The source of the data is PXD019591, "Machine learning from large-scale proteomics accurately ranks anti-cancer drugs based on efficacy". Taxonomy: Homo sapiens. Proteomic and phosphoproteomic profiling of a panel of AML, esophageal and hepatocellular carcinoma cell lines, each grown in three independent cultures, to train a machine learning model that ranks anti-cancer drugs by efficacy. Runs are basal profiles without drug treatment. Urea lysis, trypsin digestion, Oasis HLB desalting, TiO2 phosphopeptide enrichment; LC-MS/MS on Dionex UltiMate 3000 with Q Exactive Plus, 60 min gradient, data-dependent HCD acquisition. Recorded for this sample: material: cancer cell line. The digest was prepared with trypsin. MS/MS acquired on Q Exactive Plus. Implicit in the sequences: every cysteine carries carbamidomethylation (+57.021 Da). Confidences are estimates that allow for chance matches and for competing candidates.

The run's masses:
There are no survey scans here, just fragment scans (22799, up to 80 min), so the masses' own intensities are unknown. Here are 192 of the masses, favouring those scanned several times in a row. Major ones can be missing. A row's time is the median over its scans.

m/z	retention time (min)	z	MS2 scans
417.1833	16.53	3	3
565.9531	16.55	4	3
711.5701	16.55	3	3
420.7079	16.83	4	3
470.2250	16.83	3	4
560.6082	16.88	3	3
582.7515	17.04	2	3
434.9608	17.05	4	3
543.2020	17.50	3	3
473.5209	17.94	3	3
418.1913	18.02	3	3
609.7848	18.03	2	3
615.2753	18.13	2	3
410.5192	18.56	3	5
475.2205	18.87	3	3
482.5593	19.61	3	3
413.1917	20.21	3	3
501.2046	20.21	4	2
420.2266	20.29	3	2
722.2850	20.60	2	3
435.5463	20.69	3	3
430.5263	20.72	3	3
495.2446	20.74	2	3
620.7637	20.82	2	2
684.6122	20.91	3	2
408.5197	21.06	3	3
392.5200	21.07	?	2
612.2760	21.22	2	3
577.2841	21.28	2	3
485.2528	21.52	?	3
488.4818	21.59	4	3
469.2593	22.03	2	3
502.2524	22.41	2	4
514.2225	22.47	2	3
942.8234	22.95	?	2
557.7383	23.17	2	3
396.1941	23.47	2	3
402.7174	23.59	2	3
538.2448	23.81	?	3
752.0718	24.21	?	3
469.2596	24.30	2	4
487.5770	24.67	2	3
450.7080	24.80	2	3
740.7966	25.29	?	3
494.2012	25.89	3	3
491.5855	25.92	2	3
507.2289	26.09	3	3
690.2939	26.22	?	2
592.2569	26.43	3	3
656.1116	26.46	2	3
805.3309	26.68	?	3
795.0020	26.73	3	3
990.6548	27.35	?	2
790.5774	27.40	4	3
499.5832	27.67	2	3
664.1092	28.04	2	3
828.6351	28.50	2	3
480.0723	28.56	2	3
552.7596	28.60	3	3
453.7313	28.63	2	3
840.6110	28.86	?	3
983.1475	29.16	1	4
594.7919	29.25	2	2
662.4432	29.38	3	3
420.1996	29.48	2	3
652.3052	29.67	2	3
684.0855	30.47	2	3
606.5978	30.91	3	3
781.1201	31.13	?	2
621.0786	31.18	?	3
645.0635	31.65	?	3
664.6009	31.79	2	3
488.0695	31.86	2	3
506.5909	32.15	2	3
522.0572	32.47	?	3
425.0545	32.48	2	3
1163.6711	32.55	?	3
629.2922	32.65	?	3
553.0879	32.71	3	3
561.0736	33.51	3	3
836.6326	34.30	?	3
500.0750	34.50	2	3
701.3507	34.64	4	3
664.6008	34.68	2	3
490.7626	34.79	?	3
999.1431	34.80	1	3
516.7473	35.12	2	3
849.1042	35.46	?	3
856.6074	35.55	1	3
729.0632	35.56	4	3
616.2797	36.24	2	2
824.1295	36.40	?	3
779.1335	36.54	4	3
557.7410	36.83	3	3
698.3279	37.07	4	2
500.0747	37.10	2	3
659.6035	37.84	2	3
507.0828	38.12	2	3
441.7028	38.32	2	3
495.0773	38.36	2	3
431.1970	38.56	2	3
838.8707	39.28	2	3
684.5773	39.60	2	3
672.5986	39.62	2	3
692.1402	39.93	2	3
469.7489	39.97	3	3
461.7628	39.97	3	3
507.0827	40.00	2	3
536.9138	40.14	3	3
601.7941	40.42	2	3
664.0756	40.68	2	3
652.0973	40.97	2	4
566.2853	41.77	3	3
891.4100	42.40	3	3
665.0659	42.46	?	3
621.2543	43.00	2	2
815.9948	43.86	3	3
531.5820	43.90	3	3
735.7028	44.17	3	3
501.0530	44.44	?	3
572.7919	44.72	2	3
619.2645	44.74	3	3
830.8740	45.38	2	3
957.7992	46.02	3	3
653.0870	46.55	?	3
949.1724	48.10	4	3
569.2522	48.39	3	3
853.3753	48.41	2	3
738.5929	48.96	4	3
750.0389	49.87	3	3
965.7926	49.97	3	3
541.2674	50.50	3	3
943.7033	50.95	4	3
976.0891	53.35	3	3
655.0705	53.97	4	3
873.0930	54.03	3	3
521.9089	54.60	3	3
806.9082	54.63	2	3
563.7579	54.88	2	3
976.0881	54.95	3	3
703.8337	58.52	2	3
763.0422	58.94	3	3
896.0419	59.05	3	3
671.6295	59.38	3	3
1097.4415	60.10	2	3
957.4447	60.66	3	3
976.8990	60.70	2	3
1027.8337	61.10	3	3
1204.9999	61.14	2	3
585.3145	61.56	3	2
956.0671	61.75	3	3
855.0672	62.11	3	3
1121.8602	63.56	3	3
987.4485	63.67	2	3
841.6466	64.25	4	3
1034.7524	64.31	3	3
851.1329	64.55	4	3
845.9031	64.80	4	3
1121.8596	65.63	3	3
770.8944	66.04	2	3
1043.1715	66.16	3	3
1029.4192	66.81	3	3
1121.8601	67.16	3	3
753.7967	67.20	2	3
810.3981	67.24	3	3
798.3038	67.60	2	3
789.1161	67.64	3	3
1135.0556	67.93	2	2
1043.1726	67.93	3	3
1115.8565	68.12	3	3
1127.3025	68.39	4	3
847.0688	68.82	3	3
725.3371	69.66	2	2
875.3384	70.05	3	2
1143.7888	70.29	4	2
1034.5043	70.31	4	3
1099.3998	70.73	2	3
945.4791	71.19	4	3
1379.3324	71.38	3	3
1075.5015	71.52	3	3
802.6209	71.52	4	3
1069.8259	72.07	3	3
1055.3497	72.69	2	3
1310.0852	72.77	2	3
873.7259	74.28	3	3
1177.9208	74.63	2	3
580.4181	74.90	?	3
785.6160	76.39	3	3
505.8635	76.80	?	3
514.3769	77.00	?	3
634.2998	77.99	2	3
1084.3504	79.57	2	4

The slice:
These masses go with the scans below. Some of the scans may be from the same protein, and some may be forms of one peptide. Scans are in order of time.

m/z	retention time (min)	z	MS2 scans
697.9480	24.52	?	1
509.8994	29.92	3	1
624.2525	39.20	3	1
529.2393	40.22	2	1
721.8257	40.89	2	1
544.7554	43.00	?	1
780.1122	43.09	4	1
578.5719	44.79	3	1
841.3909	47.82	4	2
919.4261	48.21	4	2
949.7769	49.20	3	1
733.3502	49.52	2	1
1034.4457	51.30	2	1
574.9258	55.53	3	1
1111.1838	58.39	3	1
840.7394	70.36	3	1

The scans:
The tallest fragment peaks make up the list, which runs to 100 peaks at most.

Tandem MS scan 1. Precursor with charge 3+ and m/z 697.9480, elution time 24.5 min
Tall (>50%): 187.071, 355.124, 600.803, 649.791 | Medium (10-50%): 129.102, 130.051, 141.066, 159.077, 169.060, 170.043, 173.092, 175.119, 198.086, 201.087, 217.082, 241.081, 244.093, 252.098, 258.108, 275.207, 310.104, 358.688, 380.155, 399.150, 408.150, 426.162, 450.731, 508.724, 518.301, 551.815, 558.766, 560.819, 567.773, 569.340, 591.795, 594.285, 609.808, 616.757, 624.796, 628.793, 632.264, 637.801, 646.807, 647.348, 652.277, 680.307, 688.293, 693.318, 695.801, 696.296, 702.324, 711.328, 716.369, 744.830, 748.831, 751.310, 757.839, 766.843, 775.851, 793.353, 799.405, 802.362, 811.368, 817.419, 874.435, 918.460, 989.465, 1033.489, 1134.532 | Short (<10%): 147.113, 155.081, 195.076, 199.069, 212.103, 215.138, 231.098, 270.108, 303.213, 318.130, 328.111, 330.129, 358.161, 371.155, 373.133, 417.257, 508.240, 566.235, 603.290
Matched peaks: 175.119 is y1+ +R, 303.213 is y2+ +K, 417.257 is y3+ +N, 518.301 is y4+ +T, 647.348 is y5+ +E, 508.724 is y8++ +TTS[+79.9663], 566.235 is y9++ +D, 616.757 is y10++ +T, 652.277 is y11++ +A, 695.801 is y12++ +S, 187.071 is b2+ +EG, 244.093 is b3+ +G, 373.133 is b4+ +E, 716.369 is y6-H3PO4+, 358.688 is y6-H3PO4++, 817.419 is y7-H3PO4+, 918.460 is y8-H3PO4+, 1033.489 is y9-H3PO4+, 1134.532 is y10-H3PO4+, 567.773 is y10-H3PO4++, 603.290 is y11-H3PO4++, 646.807 is y12-H3PO4++, 711.328 is y13-H3PO4++, 751.310 is y13-H2O++, 775.851 is y14-H3PO4++, 811.368 is y15-H3PO4++, 169.060 is b2-H2O+, 355.124 is b4-H2O+, 426.162 is b5-H2O+, 159.077 is a2+, 258.108 is internal-GEA, 318.130 is internal-TDT, 330.129 is internal-EAE
Plausible peptides: {"EGGEAEESATDTTS[+79.9663]ETNKR": 0.98}
Protein: Phosphoprotein associated with glycosphingolipid-enriched microdomains 1 (PAG1, Q9NWQ8)

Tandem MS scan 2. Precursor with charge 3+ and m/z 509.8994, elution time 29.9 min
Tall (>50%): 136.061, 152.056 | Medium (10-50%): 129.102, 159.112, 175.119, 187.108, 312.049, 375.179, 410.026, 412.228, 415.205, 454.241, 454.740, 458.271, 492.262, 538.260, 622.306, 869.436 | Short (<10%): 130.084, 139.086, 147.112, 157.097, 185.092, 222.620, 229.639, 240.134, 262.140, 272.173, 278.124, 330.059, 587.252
Matched peaks: 147.112 is y1+ +K, 262.140 is y2+ +D, 869.436 is y8+, 587.252 is y10++ +HS[+79.9663], 187.108 is b2+ +VS, 492.262 is b5+ +PAH, 129.102 is y1-H2O+, 130.084 is y1-NH3+, 538.260 is y10-H3PO4++, 622.306 is y12-H3PO4++, 159.112 is a2+
Plausible peptides: {"VSPAHS[+79.9663]PPENGLDK": 0.90}
Protein: Transducin-like enhancer protein 3 (TLE3, Q04726)

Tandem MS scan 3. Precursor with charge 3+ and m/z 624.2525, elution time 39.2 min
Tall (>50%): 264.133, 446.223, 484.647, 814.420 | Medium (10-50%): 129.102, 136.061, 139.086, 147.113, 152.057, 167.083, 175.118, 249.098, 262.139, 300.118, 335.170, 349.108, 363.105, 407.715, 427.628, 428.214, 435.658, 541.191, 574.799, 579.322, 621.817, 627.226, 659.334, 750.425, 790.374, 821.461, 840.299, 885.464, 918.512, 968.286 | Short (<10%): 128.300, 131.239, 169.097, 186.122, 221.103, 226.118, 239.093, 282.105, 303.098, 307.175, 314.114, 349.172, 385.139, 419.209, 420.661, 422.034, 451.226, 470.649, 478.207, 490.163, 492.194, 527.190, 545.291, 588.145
Matched peaks: 147.113 is y1+ +K, 262.139 is y2+ +D, 349.172 is y3+ +S, 446.223 is y4+ +P, 545.291 is y5+ +V, 659.334 is y6+ +N, 790.374 is y7+ +M, 249.098 is b2+ +[-17.0265]-QH, 588.145 is b5+ +S[+79.9663]GD, 363.105 is b6++ +H, 427.628 is b7++ +E, 968.286 is b8+ +N, 484.647 is b8++, 541.191 is b9++ +L, 129.102 is y1-H2O+, 428.214 is y4-H2O+, 490.163 is b5-H3PO4+, 627.226 is b6-H3PO4+, 314.114 is b6-H3PO4++, 435.658 is b8-H3PO4++, 492.194 is b9-H3PO4++, 221.103 is a2+, 300.118 is internal-PSD
Plausible peptides: {"[-17.0265]-QHS[+79.9663]GDHENLMNVPSDK": 0.99}
Protein: Phosphoprotein associated with glycosphingolipid-enriched microdomains 1 (PAG1, Q9NWQ8)

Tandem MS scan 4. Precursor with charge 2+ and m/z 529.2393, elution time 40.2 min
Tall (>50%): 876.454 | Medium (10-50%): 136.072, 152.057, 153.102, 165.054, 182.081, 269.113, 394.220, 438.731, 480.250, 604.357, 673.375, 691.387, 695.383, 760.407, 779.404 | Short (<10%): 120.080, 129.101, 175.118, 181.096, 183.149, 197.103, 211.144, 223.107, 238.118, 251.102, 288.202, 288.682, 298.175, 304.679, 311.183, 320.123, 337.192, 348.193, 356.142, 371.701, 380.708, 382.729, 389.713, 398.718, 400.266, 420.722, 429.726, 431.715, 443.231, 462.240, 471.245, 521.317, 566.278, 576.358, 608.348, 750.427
Matched peaks: 182.081 is y1+ +Y, 269.113 is y2+ +S, 356.142 is y3+ +S, 566.278 is y5+ +PL, 779.404 is y7+ +GR, 876.454 is y8+ +P, 438.731 is y8++, 251.102 is y2-H2O+, 429.726 is y8-H2O++, 181.096 is b2-H3PO4+, 238.118 is b3-H3PO4+, 394.220 is b4-H3PO4+, 604.357 is b6-H3PO4+, 691.387 is b7-H3PO4+, 389.713 is b8-H3PO4++, 480.250 is precursor-H3PO4++, 183.149 is internal-PL-CO, 211.144 is internal-PL, 298.175 is internal-PLS, 311.183 is internal-PGR, 521.317 is internal-PGRPL, 608.348 is internal-PGRPLS
Plausible peptides: {"T[+79.9663]PGRPLSSY": 0.99}
Protein: Dual specificity mitogen-activated protein kinase kinase 1 (MAP2K1, Q02750)

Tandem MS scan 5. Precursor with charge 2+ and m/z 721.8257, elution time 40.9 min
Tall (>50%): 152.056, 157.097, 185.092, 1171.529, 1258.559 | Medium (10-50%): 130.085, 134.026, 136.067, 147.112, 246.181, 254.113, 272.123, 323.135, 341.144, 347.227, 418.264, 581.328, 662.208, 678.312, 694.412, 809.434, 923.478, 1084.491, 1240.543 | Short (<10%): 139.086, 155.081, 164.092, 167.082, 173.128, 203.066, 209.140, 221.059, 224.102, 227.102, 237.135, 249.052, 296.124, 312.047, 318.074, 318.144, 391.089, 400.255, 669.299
Matched peaks: 147.112 is y1+ +K, 246.181 is y2+ +V, 347.227 is y3+ +T, 418.264 is y4+ +A, 581.328 is y5+ +Y, 694.412 is y6+ +L, 809.434 is y7+ +D, 1084.491 is y9+ +CN[+0.9840], 1171.529 is y10+ +S, 1258.559 is y11+ +S, 678.312 is y12++ +P, 185.092 is b2+ +SP, 272.123 is b3+ +S, 130.085 is y1-NH3+, 400.255 is y4-H2O+, 1240.543 is y11-H2O+, 669.299 is y12-H2O++, 167.082 is b2-H2O+, 254.113 is b3-H2O+, 341.144 is b4-H2O+, 157.097 is a2+, 391.089 is internal-CN[+0.9840]D, 662.208 is internal-PSSCN[+0.9840]D
Plausible peptides: {"SPSSCN[+0.9840]DLYATVK": 0.99}
Protein: Phosphoprotein associated with glycosphingolipid-enriched microdomains 1 (PAG1, Q9NWQ8)

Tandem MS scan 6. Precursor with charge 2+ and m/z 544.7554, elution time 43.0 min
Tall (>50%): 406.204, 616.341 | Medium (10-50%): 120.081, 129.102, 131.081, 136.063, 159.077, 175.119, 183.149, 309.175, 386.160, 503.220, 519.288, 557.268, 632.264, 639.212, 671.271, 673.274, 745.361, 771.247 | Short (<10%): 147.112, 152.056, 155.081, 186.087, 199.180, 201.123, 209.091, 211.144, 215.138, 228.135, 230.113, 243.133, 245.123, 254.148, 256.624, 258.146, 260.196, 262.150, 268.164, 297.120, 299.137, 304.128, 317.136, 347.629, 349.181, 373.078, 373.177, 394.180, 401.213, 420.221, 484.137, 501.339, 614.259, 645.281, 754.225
Matched peaks: 147.112 is y1+ +K, 260.196 is y2+ +L, 503.220 is y3+ +Y[+79.9663], 632.264 is y4+ +E, 745.361 is y5+ +L, 373.177 is y5++, 159.077 is b2+ +SA, 230.113 is b3+ +A, 129.102 is y1-H2O+, 614.259 is y4-H2O+, 131.081 is a2+
Plausible peptides: {"SAANLEY[+79.9663]LK": 0.99}
Protein: RANBP2-like and GRIP domain-containing protein 5/6 (RGPD5, Q99666) (or a close relative)

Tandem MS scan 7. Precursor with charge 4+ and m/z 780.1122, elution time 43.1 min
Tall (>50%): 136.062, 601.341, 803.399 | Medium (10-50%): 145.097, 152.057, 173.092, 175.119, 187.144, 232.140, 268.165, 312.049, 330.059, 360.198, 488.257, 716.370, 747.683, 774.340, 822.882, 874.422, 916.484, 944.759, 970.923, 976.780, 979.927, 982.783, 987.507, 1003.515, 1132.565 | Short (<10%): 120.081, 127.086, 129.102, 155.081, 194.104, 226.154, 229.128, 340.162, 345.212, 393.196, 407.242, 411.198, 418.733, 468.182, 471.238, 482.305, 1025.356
Matched peaks: 175.119 is y1+ +R, 232.140 is y2+ +G, 360.198 is y3+ +Q, 488.257 is y4+ +Q, 601.341 is y5+ +L, 716.370 is y6+ +D, 803.399 is y7+ +S, 916.484 is y8+ +I, 1003.515 is y9+ +S, 1132.565 is y10+ +E, 979.927 is y16++, 944.759 is y25+++, 173.092 is b2+ +AT, 393.196 is y7-H2O++, 970.923 is y16-H2O++, 155.081 is b2-H2O+, 268.165 is b3-H2O+, 145.097 is a2+, 226.154 is internal-PK, 407.242 is internal-HGLV
Plausible peptides: {"ATLGTN[+0.9840]GHHGLVPKENDY[+79.9663]ESISDLQQGR": 0.90}
Protein: Phosphoprotein associated with glycosphingolipid-enriched microdomains 1 (PAG1, Q9NWQ8)

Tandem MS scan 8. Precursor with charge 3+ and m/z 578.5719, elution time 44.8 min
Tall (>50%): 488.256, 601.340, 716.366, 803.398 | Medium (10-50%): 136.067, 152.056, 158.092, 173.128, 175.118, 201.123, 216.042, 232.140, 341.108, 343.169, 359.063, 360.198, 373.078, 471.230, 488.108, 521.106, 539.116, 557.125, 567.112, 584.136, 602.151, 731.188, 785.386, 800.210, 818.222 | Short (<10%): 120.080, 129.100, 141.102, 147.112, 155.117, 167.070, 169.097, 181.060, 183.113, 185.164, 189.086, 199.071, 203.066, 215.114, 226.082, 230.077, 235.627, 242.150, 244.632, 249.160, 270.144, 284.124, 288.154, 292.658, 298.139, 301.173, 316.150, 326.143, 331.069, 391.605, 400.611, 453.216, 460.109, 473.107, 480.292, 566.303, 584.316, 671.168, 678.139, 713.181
Relative to scan 7, the neutral mass is about 1383.73 Da lighter. Recurring here: scan 7's y1+, y2+, y3+, y4+, y5+, y6+ and y7+.
Matched peaks: 175.118 is y1+ +R, 232.140 is y2+ +G, 360.198 is y3+ +Q, 488.256 is y4+ +Q, 244.632 is y4++, 601.340 is y5+ +L, 301.173 is y5++, 716.366 is y6+ +D, 803.398 is y7+ +S, 602.151 is b4+, 731.188 is b5+ +E, 818.222 is b6+ +S, 158.092 is y1-NH3+, 215.114 is y2-NH3+, 343.169 is y3-NH3+, 471.230 is y4-NH3+, 584.316 is y5-NH3+, 292.658 is y5-NH3++, 785.386 is y7-H2O+, 226.082 is b2-H2O+, 341.108 is b3-H2O+, 584.136 is b4-H2O+, 713.181 is b5-H2O+, 800.210 is b6-H2O+, 173.128 is internal-SI-CO, 183.113 is internal-SI-H2O, 201.123 is internal-SI, 203.066 is internal-SD, 230.077 is internal-ND, 242.150 is internal-LQ, 270.144 is internal-SIS-H2O, 288.154 is internal-SIS, 298.139 is internal-ISD-H2O, 316.150 is internal-ISD, 331.069 is internal-DY[+79.9663]-CO, 359.063 is internal-DY[+79.9663], 373.078 is internal-Y[+79.9663]E, 460.109 is internal-Y[+79.9663]ES, 473.107 is internal-NDY[+79.9663], 488.108 is internal-DY[+79.9663]E, 216.042 is imm(Y(ph))
Plausible peptides: {"ENDY[+79.9663]ESISDLQQGR": 0.99}
Protein: Phosphoprotein associated with glycosphingolipid-enriched microdomains 1 (PAG1, Q9NWQ8)

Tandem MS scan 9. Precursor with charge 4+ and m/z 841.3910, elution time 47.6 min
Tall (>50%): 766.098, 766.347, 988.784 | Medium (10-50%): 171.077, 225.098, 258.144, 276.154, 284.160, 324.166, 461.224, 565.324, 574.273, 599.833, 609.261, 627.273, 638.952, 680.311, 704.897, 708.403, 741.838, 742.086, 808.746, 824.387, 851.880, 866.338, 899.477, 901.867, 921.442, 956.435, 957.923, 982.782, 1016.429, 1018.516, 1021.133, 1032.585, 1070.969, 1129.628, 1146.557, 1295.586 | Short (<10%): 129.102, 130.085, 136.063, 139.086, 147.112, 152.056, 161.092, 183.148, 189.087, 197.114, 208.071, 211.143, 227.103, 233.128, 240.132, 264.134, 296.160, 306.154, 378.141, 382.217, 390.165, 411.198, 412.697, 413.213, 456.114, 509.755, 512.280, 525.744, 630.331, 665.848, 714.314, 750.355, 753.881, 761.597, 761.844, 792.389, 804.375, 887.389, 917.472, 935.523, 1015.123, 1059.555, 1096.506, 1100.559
Matched peaks: 147.112 is y1+ +K, 276.154 is y2+ +E, 804.375 is y6+, 917.472 is y7+ +L, 1018.516 is y8+ +T, 509.755 is y8++, 1146.557 is y9+ +Q, 630.331 is y10++ +I, 665.848 is y11++ +A, 851.880 is y13++ +Y[+79.9663]E, 957.923 is y15++ +PD, 638.952 is y15+++, 1070.969 is y17++ +PE, 714.314 is y17+++, 956.435 is y24+++, 988.784 is y25+++ +P, 1021.133 is y26+++ +P, 766.098 is y26++++, 189.087 is b2+ +ST, 129.102 is y1-H2O+, 130.085 is y1-NH3+, 258.144 is y2-H2O+, 171.077 is b2-H2O+, 284.160 is b3-H2O+, 161.092 is a2+, 382.217 is internal-PAGR, 456.114 is internal-PDY[+79.9663], 766.347 is y26++++ iso1
Plausible peptides: {"STLPPAGRPSEEPEPDY[+79.9663]EAIQTLNREEEK": 0.98}
Protein: Phosphoprotein associated with glycosphingolipid-enriched microdomains 1 (PAG1, Q9NWQ8)

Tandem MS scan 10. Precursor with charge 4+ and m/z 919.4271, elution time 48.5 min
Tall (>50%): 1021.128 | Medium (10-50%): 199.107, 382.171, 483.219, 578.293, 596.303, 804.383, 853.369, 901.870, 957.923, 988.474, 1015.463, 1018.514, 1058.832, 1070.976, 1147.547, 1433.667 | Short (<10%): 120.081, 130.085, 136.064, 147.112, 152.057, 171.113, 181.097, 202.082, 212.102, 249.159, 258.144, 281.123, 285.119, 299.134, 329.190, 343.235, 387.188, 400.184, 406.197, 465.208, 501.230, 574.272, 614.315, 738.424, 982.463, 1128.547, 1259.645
Against scan 9, the neutral mass is about 312.14 Da heavier. Recurring here: scan 9's y1+, y6+, y8+, y15++, y17++ and y26+++. Shifted by that mass: that scan's b2+ to 501.230 (b5+ here).
Matched peaks: 147.112 is y1+ +K, 804.383 is y6+, 1018.514 is y8+ +TL, 1259.645 is y10+ +IQ, 957.923 is y15++, 1070.976 is y17++ +PE, 1021.128 is y26+++, 1058.832 is y27+++ +L, 199.107 is b2+ +TP, 400.184 is b4+ +NS, 501.230 is b5+ +T, 614.315 is b6+ +L, 130.085 is y1-NH3+, 258.144 is y2-H2O+, 387.188 is y3-H2O+, 1128.547 is y9-H2O+, 181.097 is b2-H2O+, 382.171 is b4-H2O+, 483.219 is b5-H2O+, 596.303 is b6-H2O+, 171.113 is a2+, 202.082 is internal-NS, 212.102 is internal-PN, 281.123 is internal-PNS-H2O, 299.134 is internal-PNS
Plausible peptides: {"TPNSTLPPAGRPSEEPEPDY[+79.9663]EAIQTLNREEEK": 0.80, "TPNSTLPPAGRPS[+79.9663]EEPEPDYEAIQTLNREEEK": 0.05}
Positional isomers that this scan does not fully resolve.
Protein: Phosphoprotein associated with glycosphingolipid-enriched microdomains 1 (PAG1, Q9NWQ8)

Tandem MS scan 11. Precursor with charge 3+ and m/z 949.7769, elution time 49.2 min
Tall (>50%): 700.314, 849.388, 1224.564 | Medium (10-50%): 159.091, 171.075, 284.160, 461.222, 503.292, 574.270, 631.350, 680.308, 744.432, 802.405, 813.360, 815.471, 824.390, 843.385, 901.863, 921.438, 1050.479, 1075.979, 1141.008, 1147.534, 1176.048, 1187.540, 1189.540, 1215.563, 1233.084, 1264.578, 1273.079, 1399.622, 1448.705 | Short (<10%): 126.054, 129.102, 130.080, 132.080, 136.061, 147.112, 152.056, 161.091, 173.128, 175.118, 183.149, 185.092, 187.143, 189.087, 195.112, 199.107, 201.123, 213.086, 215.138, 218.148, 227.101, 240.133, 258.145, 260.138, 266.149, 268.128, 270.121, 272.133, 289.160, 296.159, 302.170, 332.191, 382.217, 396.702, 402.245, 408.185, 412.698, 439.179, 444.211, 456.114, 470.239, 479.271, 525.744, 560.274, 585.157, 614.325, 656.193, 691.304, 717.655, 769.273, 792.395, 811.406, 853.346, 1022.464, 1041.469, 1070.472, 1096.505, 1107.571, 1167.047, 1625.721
Against scan 9, this peptide measures about 515.23 Da lighter. Recurring here: scan 9's b2+. Shifted by that mass, divided by the ion's charge: scan 9's y7+ to 402.245 (y3+ here), y8+ to 503.292 (y4+ here), y15++ to 700.314 (y11++ here), y17++ to 813.360 (y13++ here), y26+++ to 849.388 (y22+++ here).
Matched peaks: 175.118 is y1+ +R, 289.160 is y2+ +N, 402.245 is y3+ +L, 503.292 is y4+ +T, 631.350 is y5+ +Q, 744.432 is y6+ +I, 815.471 is y7+ +A, 1187.540 is y9+ +Y[+79.9663]E, 1399.622 is y11+ +PD, 700.314 is y11++, 1625.721 is y13+ +PE, 813.360 is y13++, 1141.008 is y19++, 849.388 is y22+++ +PPA, 189.087 is b2+ +ST, 302.170 is b3+ +L, 1448.705 is b14+, 272.133 is y2-NH3+, 614.325 is y5-NH3+, 691.304 is y11-H2O++, 1264.578 is y22-H2O++, 171.075 is b2-H2O+, 284.160 is b3-H2O+, 161.091 is a2+, 266.149 is internal-PPA, 382.217 is internal-PAGR, 439.179 is internal-PEPD, 456.114 is internal-PDY[+79.9663], 479.271 is internal-PPAGR, 585.157 is internal-EPDY[+79.9663], 656.193 is internal-PDY[+79.9663]EA, 769.273 is internal-PDY[+79.9663]EAI
Plausible peptides: {"STLPPAGRPSEEPEPDY[+79.9663]EAIQTLNR": 0.99}
Protein: Phosphoprotein associated with glycosphingolipid-enriched microdomains 1 (PAG1, Q9NWQ8)

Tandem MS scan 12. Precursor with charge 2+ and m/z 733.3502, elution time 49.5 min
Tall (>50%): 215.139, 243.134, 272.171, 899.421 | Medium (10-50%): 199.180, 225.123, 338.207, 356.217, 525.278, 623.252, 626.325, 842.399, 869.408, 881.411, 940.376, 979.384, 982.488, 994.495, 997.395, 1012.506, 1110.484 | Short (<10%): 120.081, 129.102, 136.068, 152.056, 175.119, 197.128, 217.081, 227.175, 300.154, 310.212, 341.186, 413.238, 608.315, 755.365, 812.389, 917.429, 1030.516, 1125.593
Matched peaks: 175.119 is y1+ +R, 272.171 is y2+ +P, 623.252 is y5+ +PSS[+79.9663], 940.376 is y8+ +SET, 997.395 is y9+ +G, 1110.484 is y10+ +L, 243.134 is b2+ +EL, 356.217 is b3+ +I, 525.278 is y5-H3PO4+, 626.325 is y6-H3PO4+, 755.365 is y7-H3PO4+, 842.399 is y8-H3PO4+, 899.421 is y9-H3PO4+, 979.384 is y9-H2O+, 1012.506 is y10-H3PO4+, 1125.593 is y11-H3PO4+, 225.123 is b2-H2O+, 338.207 is b3-H2O+, 215.139 is a2+, 199.180 is internal-LI-CO, 217.081 is internal-SE, 227.175 is internal-LI
Plausible peptides: {"ELILGSETPSS[+79.9663]PR": 0.95}
Protein: Adrenocortical dysplasia protein homolog (ACD, Q96AP0)

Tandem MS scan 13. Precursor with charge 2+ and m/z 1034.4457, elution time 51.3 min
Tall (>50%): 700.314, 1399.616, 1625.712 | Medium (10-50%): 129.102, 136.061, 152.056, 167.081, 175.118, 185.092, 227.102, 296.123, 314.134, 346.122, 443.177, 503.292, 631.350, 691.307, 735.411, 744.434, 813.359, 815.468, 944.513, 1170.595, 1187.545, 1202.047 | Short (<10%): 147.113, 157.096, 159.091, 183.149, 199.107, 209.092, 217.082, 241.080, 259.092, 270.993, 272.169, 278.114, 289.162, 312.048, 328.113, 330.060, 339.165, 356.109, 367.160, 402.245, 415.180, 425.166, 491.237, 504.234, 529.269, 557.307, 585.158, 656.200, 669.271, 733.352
Relative to scan 11, the neutral mass is about 779.43 Da lighter. Recurring here: scan 11's y5+, y6+, y7+, y9+, y11+, y11++, y13+ and y13++. Shifted by that mass: that scan's b14+ to 669.271 (b6+ here).
Matched peaks: 175.118 is y1+ +R, 289.162 is y2+ +N, 402.245 is y3+ +L, 503.292 is y4+ +T, 631.350 is y5+ +Q, 744.434 is y6+ +I, 815.468 is y7+ +A, 944.513 is y8+ +E, 1187.545 is y9+ +Y[+79.9663], 1399.616 is y11+ +PD, 700.314 is y11++, 1625.712 is y13+ +PE, 813.359 is y13++, 185.092 is b2+ +PS, 314.134 is b3+ +E, 443.177 is b4+ +E, 669.271 is b6+ +PE, 691.307 is y11-H2O++, 167.081 is b2-H2O+, 296.123 is b3-H2O+, 425.166 is b4-H2O+, 157.096 is a2+, 415.180 is a4+, 199.107 is internal-EP-CO, 209.092 is internal-EP-H2O, 217.082 is internal-SE, 227.102 is internal-EP, 241.080 is internal-EE-H2O, 259.092 is internal-EE, 328.113 is internal-SEE-H2O, 346.122 is internal-SEE, 585.158 is internal-EPDY[+79.9663]
Plausible peptides: {"PSEEPEPDY[+79.9663]EAIQTLNR": 0.99}
Protein: Phosphoprotein associated with glycosphingolipid-enriched microdomains 1 (PAG1, Q9NWQ8)

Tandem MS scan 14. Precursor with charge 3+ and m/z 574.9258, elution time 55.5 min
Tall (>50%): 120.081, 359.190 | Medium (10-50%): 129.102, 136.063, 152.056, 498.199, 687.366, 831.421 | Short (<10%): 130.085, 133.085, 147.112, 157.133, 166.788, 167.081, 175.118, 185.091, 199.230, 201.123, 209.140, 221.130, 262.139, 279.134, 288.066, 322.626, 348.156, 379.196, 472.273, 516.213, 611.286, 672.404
Matched peaks: 147.112 is y1+ +K, 262.139 is y2+ +D, 359.190 is y3+ +P, 472.273 is y4+ +L, 687.366 is y6+ +SQ, 831.421 is y8+ +GS, 201.123 is b2+ +IS, 129.102 is y1-H2O+, 130.085 is y1-NH3+, 120.081 is imm(F)
Plausible peptides: {"ISS[+79.9663]FETFGSSQLPDK": 0.50, "ISSFET[+79.9663]FGSSQLPDK": 0.35, "IS[+79.9663]SFETFGSSQLPDK": 0.10}
Positional isomers that this scan does not fully resolve.
Protein: Pro-interleukin-16 (IL16, Q14005)

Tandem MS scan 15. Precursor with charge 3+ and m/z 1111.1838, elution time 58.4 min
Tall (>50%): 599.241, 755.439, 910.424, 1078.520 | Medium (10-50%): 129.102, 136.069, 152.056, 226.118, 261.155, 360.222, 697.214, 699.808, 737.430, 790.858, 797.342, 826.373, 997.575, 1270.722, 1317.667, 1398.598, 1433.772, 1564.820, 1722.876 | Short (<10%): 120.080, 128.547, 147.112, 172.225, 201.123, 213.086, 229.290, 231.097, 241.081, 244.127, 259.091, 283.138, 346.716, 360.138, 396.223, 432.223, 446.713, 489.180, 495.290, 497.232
Matched peaks: 147.112 is y1+ +K, 261.155 is y2+ +N, 360.222 is y3+ +V, 755.439 is y7+, 997.575 is y9+ +NK, 1270.722 is y12+ +SSV, 1433.772 is y13+ +Y, 1564.820 is y14+ +M, 1722.876 is y16+ +SA, 697.214 is b5+, 129.102 is y1-H2O+, 244.127 is y2-NH3+, 599.241 is b5-H3PO4+, 797.342 is b7-H3PO4+, 910.424 is b8-H3PO4+, 1398.598 is b12-H3PO4+, 699.808 is b12-H3PO4++, 1078.520 is precursor-H3PO4+++, 201.123 is internal-IS, 213.086 is internal-DP, 231.097 is internal-TE, 241.081 is internal-EE-H2O, 259.091 is internal-EE, 283.138 is internal-PGQ, 360.138 is internal-TEE, 396.223 is internal-PGQL, 489.180 is internal-TEEE, 495.290 is internal-PGQLV
Plausible peptides: {"S[+79.9663]REEDPTLTEEEISAMYSSVNKPGQLVNK": 0.90}
Protein: Phosphoprotein associated with glycosphingolipid-enriched microdomains 1 (PAG1, Q9NWQ8)

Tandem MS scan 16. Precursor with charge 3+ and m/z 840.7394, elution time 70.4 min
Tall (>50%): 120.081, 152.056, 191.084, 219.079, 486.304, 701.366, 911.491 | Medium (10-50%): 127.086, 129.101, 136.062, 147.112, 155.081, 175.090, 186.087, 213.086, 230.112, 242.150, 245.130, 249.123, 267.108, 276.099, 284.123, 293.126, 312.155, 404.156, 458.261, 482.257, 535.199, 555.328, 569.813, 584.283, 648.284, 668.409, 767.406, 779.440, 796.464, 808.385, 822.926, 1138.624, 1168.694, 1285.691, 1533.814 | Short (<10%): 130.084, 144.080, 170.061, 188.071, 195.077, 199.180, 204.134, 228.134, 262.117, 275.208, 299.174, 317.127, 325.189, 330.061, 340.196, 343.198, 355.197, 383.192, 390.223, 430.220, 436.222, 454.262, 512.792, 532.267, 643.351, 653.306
Matched peaks: 147.112 is y1+ +K, 275.208 is y2+ +K, 486.304 is y4+ +PN, 653.306 is y5+ +S[+79.9663], 219.079 is b2+ +M[+15.9949]A, 276.099 is b3+ +G, 404.156 is b4+ +Q, 535.199 is b5+ +M, 648.284 is b6+ +L, 129.101 is y1-H2O+, 555.328 is y5-H3PO4+, 668.409 is y6-H3PO4+, 796.464 is y7-H3PO4+, 911.491 is y8-H3PO4+, 512.792 is y9-H3PO4++, 1138.624 is y10-H3PO4+, 569.813 is y10-H3PO4++, 1285.691 is y11-H3PO4+, 643.351 is y11-H3PO4++, 1533.814 is y13-H3PO4+, 767.406 is y13-H3PO4++, 155.081 is b2-CH4SO+, 584.283 is b6-CH4SO+, 191.084 is a2+, 186.087 is internal-GQ, 228.134 is internal-NI, 230.112 is internal-QT, 242.150 is internal-LQ, 245.130 is internal-ML, 249.123 is internal-TF, 262.117 is internal-FN, 317.127 is internal-GQM, 325.189 is internal-LQT-H2O, 340.196 is internal-PNK, 343.198 is internal-LQT, 120.081 is imm(F)
Plausible peptides: {"M[+15.9949]AGQMLLQTFFNIDQIS[+79.9663]PNKK": 0.99}
Protein: Caspase-4 (CASP4, P49662)
Looks chimeric with: APDVVIGADTIVTVGGLILEKPVDK, 3+, precursor 840.48. Ions: 284.123 is b3+, 383.192 is b4+, 458.261 is y4+, 482.257 is b5+, 1168.694 is y11+

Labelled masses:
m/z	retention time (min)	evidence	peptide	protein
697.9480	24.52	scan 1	EGGEAEESATDTTS[+79.9663]ETNKR	PAG1
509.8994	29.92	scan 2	VSPAHS[+79.9663]PPENGLDK	TLE3
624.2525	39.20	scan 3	[-17.0265]-QHS[+79.9663]GDHENLMNVPSDK	PAG1
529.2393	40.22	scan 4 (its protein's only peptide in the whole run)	T[+79.9663]PGRPLSSY	MAP2K1 (rests on one peptide)
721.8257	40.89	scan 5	SPSSCN[+0.9840]DLYATVK	PAG1
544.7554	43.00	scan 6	SAANLEY[+79.9663]LK	RGPD5 (or a close relative)
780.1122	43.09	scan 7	ATLGTN[+0.9840]GHHGLVPKENDY[+79.9663]ESISDLQQGR	PAG1
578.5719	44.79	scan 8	ENDY[+79.9663]ESISDLQQGR	PAG1
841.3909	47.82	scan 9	STLPPAGRPSEEPEPDY[+79.9663]EAIQTLNREEEK	PAG1
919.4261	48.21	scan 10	TPNSTLPPAGRPSEEPEPDY[+79.9663]EAIQTLNREEEK (site uncertain)	PAG1
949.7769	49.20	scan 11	STLPPAGRPSEEPEPDY[+79.9663]EAIQTLNR	PAG1
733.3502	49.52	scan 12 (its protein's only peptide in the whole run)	ELILGSETPSS[+79.9663]PR	ACD (rests on one peptide)
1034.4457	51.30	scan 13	PSEEPEPDY[+79.9663]EAIQTLNR	PAG1
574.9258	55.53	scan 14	ISS[+79.9663]FETFGSSQLPDK (site uncertain)	IL16
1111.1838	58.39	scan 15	S[+79.9663]REEDPTLTEEEISAMYSSVNKPGQLVNK	PAG1
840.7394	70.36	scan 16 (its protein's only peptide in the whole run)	M[+15.9949]AGQMLLQTFFNIDQIS[+79.9663]PNKK	CASP4 (rests on one peptide)

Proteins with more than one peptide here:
- Scans 1, 3, 5, 7, 8, 9, 10, 11, 13 and 15: 10 peptides of Phosphoprotein associated with glycosphingolipid-enriched microdomains 1 (PAG1, Q9NWQ8). These scans cover residues 48-63, 275-293, 301-329, 351-363 and 368-427 of its 432 residues.